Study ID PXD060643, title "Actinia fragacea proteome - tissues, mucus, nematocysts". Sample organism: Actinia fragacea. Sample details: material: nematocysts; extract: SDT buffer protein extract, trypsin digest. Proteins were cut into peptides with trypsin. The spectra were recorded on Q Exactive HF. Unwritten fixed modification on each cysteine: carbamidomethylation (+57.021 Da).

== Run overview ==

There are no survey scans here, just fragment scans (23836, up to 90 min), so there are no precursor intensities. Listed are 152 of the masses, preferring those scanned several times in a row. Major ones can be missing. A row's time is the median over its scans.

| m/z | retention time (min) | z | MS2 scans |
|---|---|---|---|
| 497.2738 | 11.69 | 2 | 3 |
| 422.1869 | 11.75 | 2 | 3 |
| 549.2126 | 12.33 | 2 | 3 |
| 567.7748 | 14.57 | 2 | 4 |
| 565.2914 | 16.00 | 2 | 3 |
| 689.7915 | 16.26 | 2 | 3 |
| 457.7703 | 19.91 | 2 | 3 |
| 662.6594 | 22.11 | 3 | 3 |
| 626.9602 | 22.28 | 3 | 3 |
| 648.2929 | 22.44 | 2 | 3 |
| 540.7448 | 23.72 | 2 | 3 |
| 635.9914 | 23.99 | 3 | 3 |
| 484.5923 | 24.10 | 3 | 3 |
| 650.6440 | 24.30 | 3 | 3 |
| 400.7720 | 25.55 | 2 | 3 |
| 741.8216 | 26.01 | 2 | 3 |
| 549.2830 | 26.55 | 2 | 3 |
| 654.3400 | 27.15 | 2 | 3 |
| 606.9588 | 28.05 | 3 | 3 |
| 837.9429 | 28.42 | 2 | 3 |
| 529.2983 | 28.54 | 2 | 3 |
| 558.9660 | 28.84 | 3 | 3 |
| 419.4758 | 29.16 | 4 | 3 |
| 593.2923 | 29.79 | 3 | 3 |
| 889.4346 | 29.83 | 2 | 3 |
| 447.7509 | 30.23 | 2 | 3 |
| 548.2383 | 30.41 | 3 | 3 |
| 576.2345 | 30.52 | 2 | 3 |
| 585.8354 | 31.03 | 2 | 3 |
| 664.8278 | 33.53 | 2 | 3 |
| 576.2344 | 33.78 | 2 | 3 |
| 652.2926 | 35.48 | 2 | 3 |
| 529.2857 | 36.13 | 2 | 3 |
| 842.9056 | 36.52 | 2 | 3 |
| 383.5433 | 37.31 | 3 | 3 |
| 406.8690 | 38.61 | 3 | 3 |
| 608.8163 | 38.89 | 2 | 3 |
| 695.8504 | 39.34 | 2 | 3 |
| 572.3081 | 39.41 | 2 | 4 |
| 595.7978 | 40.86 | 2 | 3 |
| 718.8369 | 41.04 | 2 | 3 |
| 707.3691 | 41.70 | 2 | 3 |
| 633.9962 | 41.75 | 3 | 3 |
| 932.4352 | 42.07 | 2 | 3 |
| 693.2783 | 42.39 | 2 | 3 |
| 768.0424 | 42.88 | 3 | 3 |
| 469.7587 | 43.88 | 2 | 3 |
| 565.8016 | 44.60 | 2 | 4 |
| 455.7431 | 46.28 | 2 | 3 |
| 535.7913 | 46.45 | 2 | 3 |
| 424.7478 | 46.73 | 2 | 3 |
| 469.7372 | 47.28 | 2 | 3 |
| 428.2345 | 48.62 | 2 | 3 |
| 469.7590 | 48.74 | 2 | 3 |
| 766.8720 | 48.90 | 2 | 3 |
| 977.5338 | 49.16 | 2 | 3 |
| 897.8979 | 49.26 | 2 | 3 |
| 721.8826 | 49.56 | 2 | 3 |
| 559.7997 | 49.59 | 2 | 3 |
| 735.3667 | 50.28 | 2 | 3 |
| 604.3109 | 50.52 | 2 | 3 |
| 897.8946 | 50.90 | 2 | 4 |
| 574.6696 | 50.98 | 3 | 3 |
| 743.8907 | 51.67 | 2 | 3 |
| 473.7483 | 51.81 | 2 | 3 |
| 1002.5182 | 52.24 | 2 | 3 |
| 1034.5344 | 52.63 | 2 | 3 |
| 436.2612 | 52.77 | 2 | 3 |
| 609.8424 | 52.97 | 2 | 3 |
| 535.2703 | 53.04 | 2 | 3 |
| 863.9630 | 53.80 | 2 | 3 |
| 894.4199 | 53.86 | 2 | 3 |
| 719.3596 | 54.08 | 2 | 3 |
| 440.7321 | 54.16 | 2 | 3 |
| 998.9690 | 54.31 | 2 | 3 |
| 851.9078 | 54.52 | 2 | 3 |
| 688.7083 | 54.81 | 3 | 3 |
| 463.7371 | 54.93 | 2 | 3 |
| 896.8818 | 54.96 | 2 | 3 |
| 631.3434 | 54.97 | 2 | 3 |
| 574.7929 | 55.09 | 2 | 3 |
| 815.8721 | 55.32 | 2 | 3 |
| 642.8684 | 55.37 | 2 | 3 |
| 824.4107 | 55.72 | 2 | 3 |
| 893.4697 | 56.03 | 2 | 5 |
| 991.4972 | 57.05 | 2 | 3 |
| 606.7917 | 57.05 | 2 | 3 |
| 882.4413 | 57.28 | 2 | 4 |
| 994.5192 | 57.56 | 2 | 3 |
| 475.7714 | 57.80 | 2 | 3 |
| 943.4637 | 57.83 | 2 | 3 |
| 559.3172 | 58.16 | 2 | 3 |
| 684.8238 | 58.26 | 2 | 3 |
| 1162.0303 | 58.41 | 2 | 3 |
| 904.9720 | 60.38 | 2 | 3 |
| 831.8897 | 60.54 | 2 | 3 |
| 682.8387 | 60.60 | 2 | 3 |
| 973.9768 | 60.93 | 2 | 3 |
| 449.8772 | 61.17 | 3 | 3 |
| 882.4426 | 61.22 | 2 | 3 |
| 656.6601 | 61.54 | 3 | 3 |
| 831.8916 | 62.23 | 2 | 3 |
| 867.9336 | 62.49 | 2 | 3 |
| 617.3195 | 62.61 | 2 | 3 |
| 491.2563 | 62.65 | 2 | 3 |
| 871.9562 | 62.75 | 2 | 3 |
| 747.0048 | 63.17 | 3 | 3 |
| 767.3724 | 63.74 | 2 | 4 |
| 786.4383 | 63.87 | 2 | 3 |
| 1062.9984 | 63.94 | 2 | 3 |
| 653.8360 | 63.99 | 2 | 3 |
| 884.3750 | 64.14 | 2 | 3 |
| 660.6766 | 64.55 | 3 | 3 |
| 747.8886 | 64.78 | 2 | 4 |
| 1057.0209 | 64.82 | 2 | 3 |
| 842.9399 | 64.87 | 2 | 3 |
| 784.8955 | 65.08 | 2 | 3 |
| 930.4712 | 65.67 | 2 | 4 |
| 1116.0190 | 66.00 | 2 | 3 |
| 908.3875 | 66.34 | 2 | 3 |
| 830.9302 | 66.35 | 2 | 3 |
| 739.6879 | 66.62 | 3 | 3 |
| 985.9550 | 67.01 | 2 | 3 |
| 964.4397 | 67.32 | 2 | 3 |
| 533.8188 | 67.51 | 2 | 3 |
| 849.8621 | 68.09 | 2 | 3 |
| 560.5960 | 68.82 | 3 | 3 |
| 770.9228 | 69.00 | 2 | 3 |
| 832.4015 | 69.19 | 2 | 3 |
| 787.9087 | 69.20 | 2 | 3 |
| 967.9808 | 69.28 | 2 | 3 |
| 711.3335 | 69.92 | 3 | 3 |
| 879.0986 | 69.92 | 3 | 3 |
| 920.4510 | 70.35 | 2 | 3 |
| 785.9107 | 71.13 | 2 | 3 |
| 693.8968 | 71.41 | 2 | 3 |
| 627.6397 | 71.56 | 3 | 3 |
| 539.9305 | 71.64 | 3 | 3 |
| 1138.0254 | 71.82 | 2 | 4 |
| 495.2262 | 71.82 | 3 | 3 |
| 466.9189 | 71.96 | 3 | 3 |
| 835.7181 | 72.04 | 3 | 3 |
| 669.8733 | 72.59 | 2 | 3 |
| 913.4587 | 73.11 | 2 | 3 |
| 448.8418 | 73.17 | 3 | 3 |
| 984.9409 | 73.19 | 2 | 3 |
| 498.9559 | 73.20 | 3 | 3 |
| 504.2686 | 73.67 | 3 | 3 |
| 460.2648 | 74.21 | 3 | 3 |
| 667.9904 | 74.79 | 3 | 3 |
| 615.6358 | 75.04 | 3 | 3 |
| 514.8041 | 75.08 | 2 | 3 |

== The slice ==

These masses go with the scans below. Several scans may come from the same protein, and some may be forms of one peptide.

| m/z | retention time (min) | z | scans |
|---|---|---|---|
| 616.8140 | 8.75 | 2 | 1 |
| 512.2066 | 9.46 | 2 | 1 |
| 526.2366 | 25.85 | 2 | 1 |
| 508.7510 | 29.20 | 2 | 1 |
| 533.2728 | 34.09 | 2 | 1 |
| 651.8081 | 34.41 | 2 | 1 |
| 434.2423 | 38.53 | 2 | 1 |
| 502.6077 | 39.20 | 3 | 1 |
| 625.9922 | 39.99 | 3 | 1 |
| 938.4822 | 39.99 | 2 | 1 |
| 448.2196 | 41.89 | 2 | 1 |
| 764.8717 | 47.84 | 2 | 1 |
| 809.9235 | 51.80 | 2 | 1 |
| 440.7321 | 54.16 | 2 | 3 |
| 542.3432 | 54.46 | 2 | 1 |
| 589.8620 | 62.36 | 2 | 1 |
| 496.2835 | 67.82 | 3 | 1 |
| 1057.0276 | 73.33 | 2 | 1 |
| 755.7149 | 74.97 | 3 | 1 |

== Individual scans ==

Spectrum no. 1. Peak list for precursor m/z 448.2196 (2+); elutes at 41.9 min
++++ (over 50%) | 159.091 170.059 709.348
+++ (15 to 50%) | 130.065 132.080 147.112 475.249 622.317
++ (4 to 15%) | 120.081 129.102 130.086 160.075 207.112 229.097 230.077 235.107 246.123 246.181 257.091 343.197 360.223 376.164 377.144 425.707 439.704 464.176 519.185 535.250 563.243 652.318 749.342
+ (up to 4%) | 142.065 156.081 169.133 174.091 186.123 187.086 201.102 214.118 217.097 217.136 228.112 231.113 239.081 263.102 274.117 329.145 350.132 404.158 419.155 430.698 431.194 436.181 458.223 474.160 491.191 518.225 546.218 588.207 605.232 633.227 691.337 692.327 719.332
First choice: WSFDNVK (prob. 0.99)
Matched peaks:
y1 +K	147.112
y2 +V	246.181
y3 +N	360.223
y4 +D	475.249
y5 +F	622.317
y6 +S	709.348
b2 +WS	274.117
y1-H2O	129.102
y1-NH3	130.086
y3-NH3	343.197
y4-NH3	458.223
y6-H2O	691.337
y6-NH3	692.327
b5-NH3	633.227
a2	246.123
precursor-NH3++	439.704
int(NV-CO)	186.123
int(SF-CO)	207.112
int(NV)	214.118
int(SF-H2O)	217.097
int(DN)	230.077
int(SF)	235.107
int(FD)	263.102
int(DNV)	329.145
int(SFD)	350.132
int(FDN)	377.144
int(SFDN)	464.176
Imm-F	120.081
Imm-W	159.091

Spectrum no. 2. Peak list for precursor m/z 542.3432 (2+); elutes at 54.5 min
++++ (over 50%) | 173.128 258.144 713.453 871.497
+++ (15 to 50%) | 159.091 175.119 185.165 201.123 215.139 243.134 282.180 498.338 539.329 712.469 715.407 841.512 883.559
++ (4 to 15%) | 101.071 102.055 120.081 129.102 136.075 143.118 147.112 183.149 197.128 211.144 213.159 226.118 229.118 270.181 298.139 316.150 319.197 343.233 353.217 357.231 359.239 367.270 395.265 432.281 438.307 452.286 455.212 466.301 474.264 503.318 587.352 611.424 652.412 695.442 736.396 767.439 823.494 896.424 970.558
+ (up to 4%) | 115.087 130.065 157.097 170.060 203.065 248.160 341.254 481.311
First choice: TVGIPLAIATK (prob. 0.99)
Matched peaks:
y1 +K	147.112
y2 +T	248.160
y3 +A	319.197
y4 +I	432.281
y5 +A	503.318
y7 +PL	713.453
y7++	357.231
y9 +GI	883.559
b2 +TV	201.123
b3 +G	258.144
y1-H2O	129.102
y7-H2O	695.442
b4-H2O	353.217
a2	173.128
int(VGI)	270.181
int(PLA)	282.180
int(IPLA)	395.265
int(PLAIA)	466.301

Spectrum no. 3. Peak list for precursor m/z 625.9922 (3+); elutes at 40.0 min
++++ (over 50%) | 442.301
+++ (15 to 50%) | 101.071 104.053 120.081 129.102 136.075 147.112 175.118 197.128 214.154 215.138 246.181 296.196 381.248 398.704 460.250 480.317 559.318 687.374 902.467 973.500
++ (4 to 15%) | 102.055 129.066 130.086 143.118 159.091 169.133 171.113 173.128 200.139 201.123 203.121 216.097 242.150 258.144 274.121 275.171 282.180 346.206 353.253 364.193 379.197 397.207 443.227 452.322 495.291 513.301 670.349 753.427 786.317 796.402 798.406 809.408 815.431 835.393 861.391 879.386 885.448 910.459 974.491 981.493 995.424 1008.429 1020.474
First choice: QIATVMTSAASQQVNAQK (prob. 0.99)
Matched peaks:
y1 +K	147.112
y2 +Q	275.171
y3 +A	346.206
y4 +N	460.250
y5 +V	559.318
y6 +Q	687.374
y7 +Q	815.431
y8 +S	902.467
y9 +A	973.500
b2 +QI	242.150
b5 +ATV	513.301
b10	974.491
y1-H2O	129.102
y1-NH3	130.086
y2-NH3	258.144
y4-NH3	443.227
y6-NH3	670.349
y7-NH3	798.406
b4-NH3	397.207
b5-H2O	495.291
b9-H2O	885.448
a1	101.071
a2	214.154
Imm-M	104.053

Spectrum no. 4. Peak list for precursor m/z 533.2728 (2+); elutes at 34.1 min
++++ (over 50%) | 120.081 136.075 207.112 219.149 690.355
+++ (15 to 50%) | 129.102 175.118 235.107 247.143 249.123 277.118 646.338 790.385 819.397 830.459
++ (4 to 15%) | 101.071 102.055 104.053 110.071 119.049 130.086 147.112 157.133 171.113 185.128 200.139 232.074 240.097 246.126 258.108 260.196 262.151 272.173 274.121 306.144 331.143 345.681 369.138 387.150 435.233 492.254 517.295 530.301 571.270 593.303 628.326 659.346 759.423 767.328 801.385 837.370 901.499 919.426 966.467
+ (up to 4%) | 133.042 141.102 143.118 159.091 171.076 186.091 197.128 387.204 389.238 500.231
First choice: VFEPTGPYR (prob. 0.99)
Matched peaks:
y1 +R	175.118
y3 +PY	435.233
y4 +G	492.254
y5 +T	593.303
y6 +P	690.355
y6++	345.681
y7 +E	819.397
y8 +F	966.467
b2 +VF	247.143
y7-H2O	801.385
a2	219.149
int(FE-CO)	249.123
int(FE)	277.118
Imm-E	102.055
Imm-F	120.081
Imm-Y	136.075
Another precursor seems to contribute: YAAIEQELK, charge 2, m/z 532.79; its peaks: y1 147.112, b2 235.107, y2 260.196, b3 306.144, y3 389.238, y4 517.295, y5 646.338, y6 759.423, y7 830.459, y8 901.499

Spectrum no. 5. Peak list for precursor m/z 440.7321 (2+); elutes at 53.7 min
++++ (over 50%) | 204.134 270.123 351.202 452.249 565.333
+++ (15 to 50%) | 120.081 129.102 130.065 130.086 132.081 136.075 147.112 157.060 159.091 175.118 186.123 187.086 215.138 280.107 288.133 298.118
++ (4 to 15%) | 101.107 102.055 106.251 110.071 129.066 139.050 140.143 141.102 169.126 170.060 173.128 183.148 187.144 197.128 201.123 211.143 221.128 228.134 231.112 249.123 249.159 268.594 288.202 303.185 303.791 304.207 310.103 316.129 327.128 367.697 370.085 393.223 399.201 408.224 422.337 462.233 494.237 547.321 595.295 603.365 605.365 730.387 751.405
First choice: EWLTFGK (prob. 0.99)
Matched peaks:
y1 +K	147.112
y2 +G	204.134
y3 +F	351.202
y4 +T	452.249
y5 +L	565.333
y6 +W	751.405
b2 +EW	316.129
y1-H2O	129.102
y1-NH3	130.086
y2-H2O	186.123
y5-H2O	547.321
y6-NH3++	367.697
b2-H2O	298.118
a1	102.055
a2	288.133
int(LT-CO)	187.144
int(LT-H2O)	197.128
int(LT)	215.138
int(TF-CO)	221.128
int(TF-H2O)	231.112
int(TF)	249.123
Imm-K	101.107
Imm-F	120.081
Imm-W	159.091

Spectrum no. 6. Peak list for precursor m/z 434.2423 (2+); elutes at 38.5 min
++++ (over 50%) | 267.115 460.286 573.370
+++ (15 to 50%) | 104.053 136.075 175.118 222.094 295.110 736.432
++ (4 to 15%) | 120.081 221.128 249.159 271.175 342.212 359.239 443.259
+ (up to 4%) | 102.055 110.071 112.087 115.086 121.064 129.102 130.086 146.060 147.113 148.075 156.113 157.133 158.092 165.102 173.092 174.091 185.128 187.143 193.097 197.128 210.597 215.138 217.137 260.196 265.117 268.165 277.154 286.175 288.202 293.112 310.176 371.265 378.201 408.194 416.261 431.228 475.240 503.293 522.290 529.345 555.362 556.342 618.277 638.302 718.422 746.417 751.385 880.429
First choice: MYITAIR (prob. 0.99)
Matched peaks:
y1 +R	175.118
y2 +I	288.202
y3 +A	359.239
y4 +T	460.286
y5 +I	573.370
y6 +Y	736.432
b2 +MY	295.110
b3 +I	408.194
y1-NH3	158.092
y2-NH3	271.175
y3-NH3	342.212
y4-NH3	443.259
y5-H2O	555.362
y5-NH3	556.342
y6-H2O	718.422
a2	267.115
int(AI-CO)	157.133
int(TA)	173.092
int(AI)	185.128
int(IT-CO)	187.143
int(IT-H2O)	197.128
int(IT)	215.138
int(YI-CO)	249.159
int(ITA-H2O)	268.165
int(YI)	277.154
int(ITA)	286.175
int(YIT)	378.201
Imm-M	104.053
Imm-R-NH3	112.087
Imm-Y	136.075

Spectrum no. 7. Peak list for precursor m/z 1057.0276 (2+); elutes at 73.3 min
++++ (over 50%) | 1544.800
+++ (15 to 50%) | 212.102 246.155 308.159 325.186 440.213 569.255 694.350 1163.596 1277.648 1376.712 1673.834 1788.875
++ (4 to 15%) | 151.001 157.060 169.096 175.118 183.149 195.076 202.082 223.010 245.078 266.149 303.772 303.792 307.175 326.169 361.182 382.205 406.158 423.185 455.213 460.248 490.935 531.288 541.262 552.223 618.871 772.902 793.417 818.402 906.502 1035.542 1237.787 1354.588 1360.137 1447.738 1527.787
First choice: not identified

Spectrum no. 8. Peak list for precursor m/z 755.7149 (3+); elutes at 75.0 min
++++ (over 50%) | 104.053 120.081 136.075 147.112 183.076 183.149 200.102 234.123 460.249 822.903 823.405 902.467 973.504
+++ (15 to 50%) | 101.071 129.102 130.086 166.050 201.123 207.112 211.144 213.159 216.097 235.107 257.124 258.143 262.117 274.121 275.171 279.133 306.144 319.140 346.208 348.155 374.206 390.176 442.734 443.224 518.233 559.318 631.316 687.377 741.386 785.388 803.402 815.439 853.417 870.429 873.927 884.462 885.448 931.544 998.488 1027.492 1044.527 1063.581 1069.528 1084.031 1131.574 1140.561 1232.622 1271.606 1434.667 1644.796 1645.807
Against scan 3, this peptide measures about 389.17 Da heavier. Shared peaks include scan 3's y1, y2, y3, y4, y5, y6, y7 and y9. Shifted by that mass: scan 3's b2 to 631.316 (b5 here), b5 to 902.467 (b8 here).
First choice: NFQQIATVMTSAASQQVNAQK (prob. 0.99)
Matched peaks:
y1 +K	147.112
y2 +Q	275.171
y3 +A	346.208
y4 +N	460.249
y5 +V	559.318
y6 +Q	687.377
y7 +Q	815.439
y9 +AS	973.504
y11 +SA	1131.574
y12 +T	1232.622
b2 +NF	262.117
b3 +Q	390.176
b4 +Q	518.233
b5 +I	631.316
b7 +AT	803.402
b8 +V	902.467
y1-H2O	129.102
y1-NH3	130.086
y2-NH3	258.143
y4-NH3	443.224
y8-H2O++	442.734
b7-H2O	785.388
b8-H2O	884.462
b8-NH3	885.448
a2	234.123
int(AQ)	200.102
int(TV)	201.123
int(SQ)	216.097
int(QQ)	257.124
Imm-Q	101.071
Imm-M	104.053
Imm-F	120.081

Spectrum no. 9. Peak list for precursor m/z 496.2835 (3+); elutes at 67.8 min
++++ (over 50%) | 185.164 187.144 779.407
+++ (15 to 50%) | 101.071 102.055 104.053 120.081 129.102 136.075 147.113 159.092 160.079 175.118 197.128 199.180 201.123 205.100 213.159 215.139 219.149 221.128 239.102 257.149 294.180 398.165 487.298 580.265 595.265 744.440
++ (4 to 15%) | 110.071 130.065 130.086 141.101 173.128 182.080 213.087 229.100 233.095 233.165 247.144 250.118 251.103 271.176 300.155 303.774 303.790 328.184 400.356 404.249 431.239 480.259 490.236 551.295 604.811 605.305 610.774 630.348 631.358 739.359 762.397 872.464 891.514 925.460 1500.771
First choice: none found

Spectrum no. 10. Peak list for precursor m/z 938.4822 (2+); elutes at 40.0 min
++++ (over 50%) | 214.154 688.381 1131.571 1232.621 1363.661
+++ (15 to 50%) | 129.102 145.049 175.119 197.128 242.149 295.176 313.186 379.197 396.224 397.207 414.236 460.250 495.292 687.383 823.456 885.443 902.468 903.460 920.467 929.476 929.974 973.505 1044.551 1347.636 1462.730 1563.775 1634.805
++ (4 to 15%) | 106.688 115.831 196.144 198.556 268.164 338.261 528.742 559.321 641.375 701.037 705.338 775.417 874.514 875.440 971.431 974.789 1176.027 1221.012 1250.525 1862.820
The same neutral mass as scan 3, at another charge and at about the same time. The peaks in common include scan 3's b2, y4, y5, y6, y8 and y9.
First choice: QIATVMTSAASQQVNAQK (prob. 0.99)
Matched peaks:
y4	460.250
y5 +V	559.321
y6 +Q	687.383
y8 +SQ	902.468
y9 +A	973.505
y10 +A	1044.551
y11 +S	1131.571
y12 +T	1232.621
y13 +M	1363.661
y14 +V	1462.730
y15 +T	1563.775
y16 +A	1634.805
b2 +QI	242.149
b3 +A	313.186
b4 +T	414.236
b9	903.460
y1-H2O	129.102
b3-H2O	295.176
b4-H2O	396.224
b4-NH3	397.207
b5-H2O	495.292
b9-H2O	885.443
a2	214.154
precursor-H2O++	929.476
precursor-NH3++	929.974

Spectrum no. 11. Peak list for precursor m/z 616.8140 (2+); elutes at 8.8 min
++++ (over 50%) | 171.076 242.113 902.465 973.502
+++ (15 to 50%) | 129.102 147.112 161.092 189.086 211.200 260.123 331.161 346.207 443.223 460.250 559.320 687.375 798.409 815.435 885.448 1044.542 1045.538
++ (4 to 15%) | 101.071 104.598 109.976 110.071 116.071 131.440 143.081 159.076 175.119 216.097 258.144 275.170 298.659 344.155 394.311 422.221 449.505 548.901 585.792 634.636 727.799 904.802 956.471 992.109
Compared with scan 10, the neutral mass is about 643.34 Da lighter. Recurring here: scan 10's y4, y5, y6, y8, y9 and y10. Shifted by that mass: scan 10's b9 to 260.123 (b3 here).
First choice: TSAASQQVNAQK (prob. 0.99)
Matched peaks:
y1 +K	147.112
y2 +Q	275.170
y3 +A	346.207
y4 +N	460.250
y5 +V	559.320
y6 +Q	687.375
y7 +Q	815.435
y8 +S	902.465
y9 +A	973.502
y10 +A	1044.542
b2 +TS	189.086
b3 +A	260.123
b4 +A	331.161
y1-H2O	129.102
y2-NH3	258.144
y4-NH3	443.223
y7-NH3	798.409
y8-NH3	885.448
y9-NH3	956.471
b2-H2O	171.076
b3-H2O	242.113
a2	161.092
int(AA)	143.081
int(SA)	159.076
int(SQ)	216.097
int(SQQ)	344.155
Imm-Q	101.071

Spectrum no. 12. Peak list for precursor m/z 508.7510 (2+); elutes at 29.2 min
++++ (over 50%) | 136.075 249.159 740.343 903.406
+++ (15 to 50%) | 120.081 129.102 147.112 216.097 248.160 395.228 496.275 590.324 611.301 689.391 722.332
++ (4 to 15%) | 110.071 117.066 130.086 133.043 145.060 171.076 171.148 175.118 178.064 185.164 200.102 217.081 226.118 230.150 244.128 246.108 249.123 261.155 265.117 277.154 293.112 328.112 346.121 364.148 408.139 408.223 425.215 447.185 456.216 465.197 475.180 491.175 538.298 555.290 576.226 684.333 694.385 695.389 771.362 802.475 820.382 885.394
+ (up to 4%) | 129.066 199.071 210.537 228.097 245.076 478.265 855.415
First choice: IYEDTFTK (prob. 0.99)
Matched peaks:
y1 +K	147.112
y2 +T	248.160
y3 +F	395.228
y4 +T	496.275
y5 +D	611.301
y6 +E	740.343
y7 +Y	903.406
b2 +IY	277.154
y1-H2O	129.102
y1-NH3	130.086
y2-H2O	230.150
y4-H2O	478.265
y6-H2O	722.332
y7-H2O	885.394
a2	249.159
int(DT-H2O)	199.071
int(DT)	217.081
int(ED)	245.076
int(TF)	249.123
int(YE-CO)	265.117
int(YE)	293.112
int(EDT-H2O)	328.112
int(EDT)	346.121
int(DTF)	364.148
int(YED)	408.139
int(DTFT)	465.197
Imm-F	120.081
Imm-Y	136.075
Another precursor seems to contribute: SGTSEFFNK, charge 2, m/z 508.74; its peaks: b2 145.060, b3 246.108, y2 261.155, y3 408.223, y4 555.290, y5 684.333, y6 771.362

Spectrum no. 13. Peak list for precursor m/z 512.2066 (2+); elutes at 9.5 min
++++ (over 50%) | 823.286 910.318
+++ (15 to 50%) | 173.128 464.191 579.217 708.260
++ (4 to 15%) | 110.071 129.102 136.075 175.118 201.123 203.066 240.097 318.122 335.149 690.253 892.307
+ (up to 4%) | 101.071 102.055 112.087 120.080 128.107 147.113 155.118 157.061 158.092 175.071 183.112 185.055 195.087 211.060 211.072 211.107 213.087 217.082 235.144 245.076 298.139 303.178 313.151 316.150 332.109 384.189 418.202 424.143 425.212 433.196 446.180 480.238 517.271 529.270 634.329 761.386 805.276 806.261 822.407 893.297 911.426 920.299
First choice: ISDEDECR (prob. 0.99)
Matched peaks:
y1 +R	175.118
y2 +C	335.149
y3 +E	464.191
y4 +D	579.217
y5 +E	708.260
y6 +D	823.286
y7 +S	910.318
b2 +IS	201.123
b3 +D	316.150
y1-NH3	158.092
y2-NH3	318.122
y3-H2O	446.180
y5-H2O	690.253
y6-H2O	805.276
y6-NH3	806.261
y7-H2O	892.307
y7-NH3	893.297
b2-H2O	183.112
b3-H2O	298.139
a2	173.128
int(SD-CO)	175.071
int(SD-H2O)	185.055
int(SD)	203.066
int(DE-CO)	217.082
int(DE)	245.076
int(SDE)	332.109
Imm-E	102.055
Imm-R-NH3	112.087

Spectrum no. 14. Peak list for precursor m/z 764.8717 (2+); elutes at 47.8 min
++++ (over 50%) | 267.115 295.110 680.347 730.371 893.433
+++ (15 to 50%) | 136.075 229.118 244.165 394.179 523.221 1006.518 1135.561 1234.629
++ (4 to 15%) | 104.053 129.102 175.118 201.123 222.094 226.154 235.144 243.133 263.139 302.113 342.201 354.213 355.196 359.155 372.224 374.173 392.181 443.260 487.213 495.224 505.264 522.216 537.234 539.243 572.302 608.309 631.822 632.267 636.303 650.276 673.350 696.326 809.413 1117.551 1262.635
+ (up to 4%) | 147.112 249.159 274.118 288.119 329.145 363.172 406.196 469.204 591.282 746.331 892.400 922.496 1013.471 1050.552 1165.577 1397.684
First choice: MYVELYGTEAQPK (prob. 0.99)
Matched peaks:
y1 +K	147.112
y2 +P	244.165
y3 +Q	372.224
y4 +A	443.260
y5 +E	572.302
y6 +T	673.350
y7 +G	730.371
y8 +Y	893.433
y9 +L	1006.518
y10 +E	1135.561
y11 +V	1234.629
y12 +Y	1397.684
b2 +MY	295.110
b3 +V	394.179
b4 +E	523.221
b5 +L	636.303
y1-H2O	129.102
y2-H2O	226.154
y3-H2O	354.213
y3-NH3	355.196
y10-H2O	1117.551
a2	267.115
a4	495.224
a5	608.309
int(VE-CO)	201.123
int(VE)	229.118
int(YV-CO)	235.144
int(EL)	243.133
int(YV)	263.139
int(GTE)	288.119
int(EAQ)	329.145
int(VEL)	342.201
int(GTEA)	359.155
int(YVE-H2O)	374.173
int(YVE)	392.181
int(ELY)	406.196
int(YVEL)	505.264
Imm-M	104.053
Imm-Y	136.075
Another precursor seems to contribute: VAPPDQILYQTER, charge 2, m/z 765.40; its peaks: y1 175.118, y5 696.326, y6 809.413, y7 922.496, y8 1050.552, y9 1165.577, y10 1262.635

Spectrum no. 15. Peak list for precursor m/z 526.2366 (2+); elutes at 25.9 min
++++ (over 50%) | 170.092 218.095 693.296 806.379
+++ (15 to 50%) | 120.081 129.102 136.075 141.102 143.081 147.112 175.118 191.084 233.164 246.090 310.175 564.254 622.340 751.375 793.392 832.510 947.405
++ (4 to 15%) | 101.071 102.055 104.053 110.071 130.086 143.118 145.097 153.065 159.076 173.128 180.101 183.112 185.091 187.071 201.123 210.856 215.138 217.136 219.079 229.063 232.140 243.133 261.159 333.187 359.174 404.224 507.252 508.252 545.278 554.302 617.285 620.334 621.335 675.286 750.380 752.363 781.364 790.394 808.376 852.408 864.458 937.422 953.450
First choice: NMIECATGR (prob. 0.99)
Matched peaks:
y1 +R	175.118
y2 +G	232.140
y3 +T	333.187
y4 +A	404.224
y5 +C	564.254
y6 +E	693.296
y7 +I	806.379
y8 +M	937.422
b2 +NM	246.090
b3 +I	359.174
y6-H2O	675.286
b2-NH3	229.063
a2	218.095
Imm-E	102.055
Imm-M	104.053

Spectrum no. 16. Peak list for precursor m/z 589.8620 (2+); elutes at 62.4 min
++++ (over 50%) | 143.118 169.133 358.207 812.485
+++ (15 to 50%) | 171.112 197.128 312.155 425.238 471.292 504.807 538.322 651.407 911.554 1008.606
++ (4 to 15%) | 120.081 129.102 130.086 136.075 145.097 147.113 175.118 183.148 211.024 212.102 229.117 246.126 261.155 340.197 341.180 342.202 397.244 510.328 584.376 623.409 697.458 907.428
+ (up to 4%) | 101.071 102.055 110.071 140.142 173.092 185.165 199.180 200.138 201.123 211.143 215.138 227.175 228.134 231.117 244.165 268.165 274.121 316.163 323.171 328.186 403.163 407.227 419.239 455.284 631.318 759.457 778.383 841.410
First choice: AVPVDLLLPNK (prob. 0.99)
Matched peaks:
y1 +K	147.113
y2 +N	261.155
y3 +P	358.207
y4 +L	471.292
y5 +L	584.376
y6 +L	697.458
y7 +D	812.485
y8 +V	911.554
y9 +P	1008.606
y9++	504.807
b2 +AV	171.112
b3 +P	268.165
y1-H2O	129.102
y1-NH3	130.086
y3-H2O	340.197
y3-NH3	341.180
a2	143.118
int(VP-CO)	169.133
int(LP-CO)	183.148
int(VP)	197.128
int(LL-CO)	199.180
int(DL-CO)	201.123
int(LP)	211.143
int(PN)	212.102
int(LL)	227.175
int(DL)	229.117
int(PVD)	312.155
int(VDL)	328.186
int(DLL)	342.202
int(PVDL)	425.238
int(DLLL)	455.284
int(PVDLL)	538.322
int(PVDLLL)	651.407

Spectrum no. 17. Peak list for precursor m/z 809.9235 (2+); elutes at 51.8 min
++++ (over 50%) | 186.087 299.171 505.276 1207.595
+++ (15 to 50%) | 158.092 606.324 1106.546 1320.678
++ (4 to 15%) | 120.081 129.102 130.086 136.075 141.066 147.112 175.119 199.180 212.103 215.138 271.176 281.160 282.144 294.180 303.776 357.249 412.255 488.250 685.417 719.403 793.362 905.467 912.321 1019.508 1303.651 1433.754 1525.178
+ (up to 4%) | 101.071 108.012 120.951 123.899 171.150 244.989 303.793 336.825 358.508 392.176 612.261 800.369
First choice: NAIITSNGELTPNFK (prob. 0.99)
Matched peaks:
y1 +K	147.112
y2 +F	294.180
y4 +PN	505.276
y5 +T	606.324
y6 +L	719.403
y8 +GE	905.467
y9 +N	1019.508
y10 +S	1106.546
y11 +T	1207.595
y12 +I	1320.678
y13 +I	1433.754
b2 +NA	186.087
b3 +I	299.171
b4 +I	412.255
y1-H2O	129.102
y1-NH3	130.086
y4-NH3	488.250
y12-NH3	1303.651
b3-H2O	281.160
b3-NH3	282.144
a2	158.092
a3	271.176
int(PN)	212.103
int(IT)	215.138
Imm-F	120.081

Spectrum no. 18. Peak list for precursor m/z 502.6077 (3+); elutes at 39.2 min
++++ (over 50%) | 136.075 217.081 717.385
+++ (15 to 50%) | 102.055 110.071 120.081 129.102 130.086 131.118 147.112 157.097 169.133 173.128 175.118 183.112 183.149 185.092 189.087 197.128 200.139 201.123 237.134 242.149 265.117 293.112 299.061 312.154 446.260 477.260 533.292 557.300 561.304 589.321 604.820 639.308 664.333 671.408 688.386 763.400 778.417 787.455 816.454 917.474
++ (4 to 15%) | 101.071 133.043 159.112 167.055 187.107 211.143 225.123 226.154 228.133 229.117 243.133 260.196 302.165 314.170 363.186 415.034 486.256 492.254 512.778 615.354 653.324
First choice: SPISPAHVSELVNR (prob. 0.99)
Matched peaks:
y1 +R	175.118
y6	717.385
y7 +V	816.454
y8++ +H	477.260
y9++ +A	512.778
y10++ +P	561.304
y11++ +S	604.820
b2 +SP	185.092
a2	157.097
int(PAHVS)	492.254
Imm-E	102.055
Imm-H	110.071

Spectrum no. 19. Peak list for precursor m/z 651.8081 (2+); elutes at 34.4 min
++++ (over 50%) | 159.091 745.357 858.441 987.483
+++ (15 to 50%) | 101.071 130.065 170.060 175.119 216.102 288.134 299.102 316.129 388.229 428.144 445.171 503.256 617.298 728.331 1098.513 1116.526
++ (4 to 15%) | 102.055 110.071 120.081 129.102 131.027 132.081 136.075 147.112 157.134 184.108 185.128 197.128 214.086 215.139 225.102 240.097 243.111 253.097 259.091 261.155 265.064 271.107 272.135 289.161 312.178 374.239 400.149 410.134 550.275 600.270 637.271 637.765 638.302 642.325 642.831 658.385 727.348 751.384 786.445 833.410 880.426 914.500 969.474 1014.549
First choice: WEELQNDVNR (prob. 0.99)
Matched peaks:
y1 +R	175.119
y2 +N	289.161
y3 +V	388.229
y4 +D	503.256
y5 +N	617.298
y6 +Q	745.357
y7 +L	858.441
y8 +E	987.483
y9 +E	1116.526
b2 +WE	316.129
b3 +E	445.171
y2-NH3	272.135
y5-NH3	600.270
y6-H2O	727.348
y6-NH3	728.331
y8-H2O	969.474
y9-H2O	1098.513
a2	288.134
int(EE)	259.091
Imm-Q	101.071
Imm-E	102.055
Imm-W	159.091

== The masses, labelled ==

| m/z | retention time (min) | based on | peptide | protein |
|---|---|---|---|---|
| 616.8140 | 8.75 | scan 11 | TSAASQQVNAQK | Uncharacterized protein LOC116296688 (A0A6P8HZ90) |
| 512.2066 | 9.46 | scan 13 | ISDEDECR | Uncharacterized protein LOC116296688 (A0A6P8HZ90) |
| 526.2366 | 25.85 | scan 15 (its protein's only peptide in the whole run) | NMIECATGR | Phospholipase A2 (A0A6P8HBI3) (rests on one peptide) |
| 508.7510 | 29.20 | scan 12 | IYEDTFTK | Uncharacterized protein LOC116296688 (A0A6P8HZ90) |
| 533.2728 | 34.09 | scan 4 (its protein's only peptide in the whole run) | VFEPTGPYR | Tumor necrosis factor alpha-induced protein 8-like protein 1 isoform X1 (A0A6P8IWC4) (rests on one peptide) |
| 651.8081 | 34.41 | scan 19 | WEELQNDVNR | Uncharacterized protein LOC116296688 (A0A6P8HZ90) |
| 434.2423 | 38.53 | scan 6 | MYITAIR | Uncharacterized protein LOC116296688 (A0A6P8HZ90) |
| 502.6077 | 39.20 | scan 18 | SPISPAHVSELVNR | Alpha-aminoadipic semialdehyde synthase, mitochondrial-like (A0A6P8GZJ6) |
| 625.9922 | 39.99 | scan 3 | QIATVMTSAASQQVNAQK | Uncharacterized protein LOC116296688 (A0A6P8HZ90) |
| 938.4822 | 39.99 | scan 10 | QIATVMTSAASQQVNAQK | Uncharacterized protein LOC116296688 (A0A6P8HZ90) |
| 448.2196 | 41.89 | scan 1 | WSFDNVK | Uncharacterized protein LOC116296688 (A0A6P8HZ90) |
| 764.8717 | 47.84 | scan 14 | MYVELYGTEAQPK | Uncharacterized protein LOC116296688 (A0A6P8HZ90) |
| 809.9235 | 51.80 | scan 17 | NAIITSNGELTPNFK | Alpha-aminoadipic semialdehyde synthase, mitochondrial-like (A0A6P8GZJ6) |
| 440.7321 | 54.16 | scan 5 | EWLTFGK | Uncharacterized protein LOC116296688 (A0A6P8HZ90) |
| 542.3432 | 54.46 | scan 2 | TVGIPLAIATK | Alpha-aminoadipic semialdehyde synthase, mitochondrial-like (A0A6P8GZJ6) |
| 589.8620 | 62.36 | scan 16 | AVPVDLLLPNK | Alpha-aminoadipic semialdehyde synthase, mitochondrial-like (A0A6P8GZJ6) |
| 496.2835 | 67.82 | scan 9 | unassigned | - |
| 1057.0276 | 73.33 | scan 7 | unassigned | - |
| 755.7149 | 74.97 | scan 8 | NFQQIATVMTSAASQQVNAQK | Uncharacterized protein LOC116296688 (A0A6P8HZ90) |

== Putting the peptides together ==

- Scans 1, 3, 5, 6, 8, 10, 11, 12, 13, 14 and 19: 10 peptides of Uncharacterized protein LOC116296688 (LOC116296688, A0A6P8HZ90, Actinia tenebrosa). These scans cover residues 482-491, 498-505, 515-535, 551-557, 638-644, 854-860, 894-906 and 951-958 of its 1075 residues.
- Scans 2, 16, 17 and 18: 4 peptides of Alpha-aminoadipic semialdehyde synthase, mitochondrial-like (LOC116286530, A0A6P8GZJ6, Actinia tenebrosa). These scans cover residues 51-64, 105-115, 457-471 and 889-899 of its 941 residues.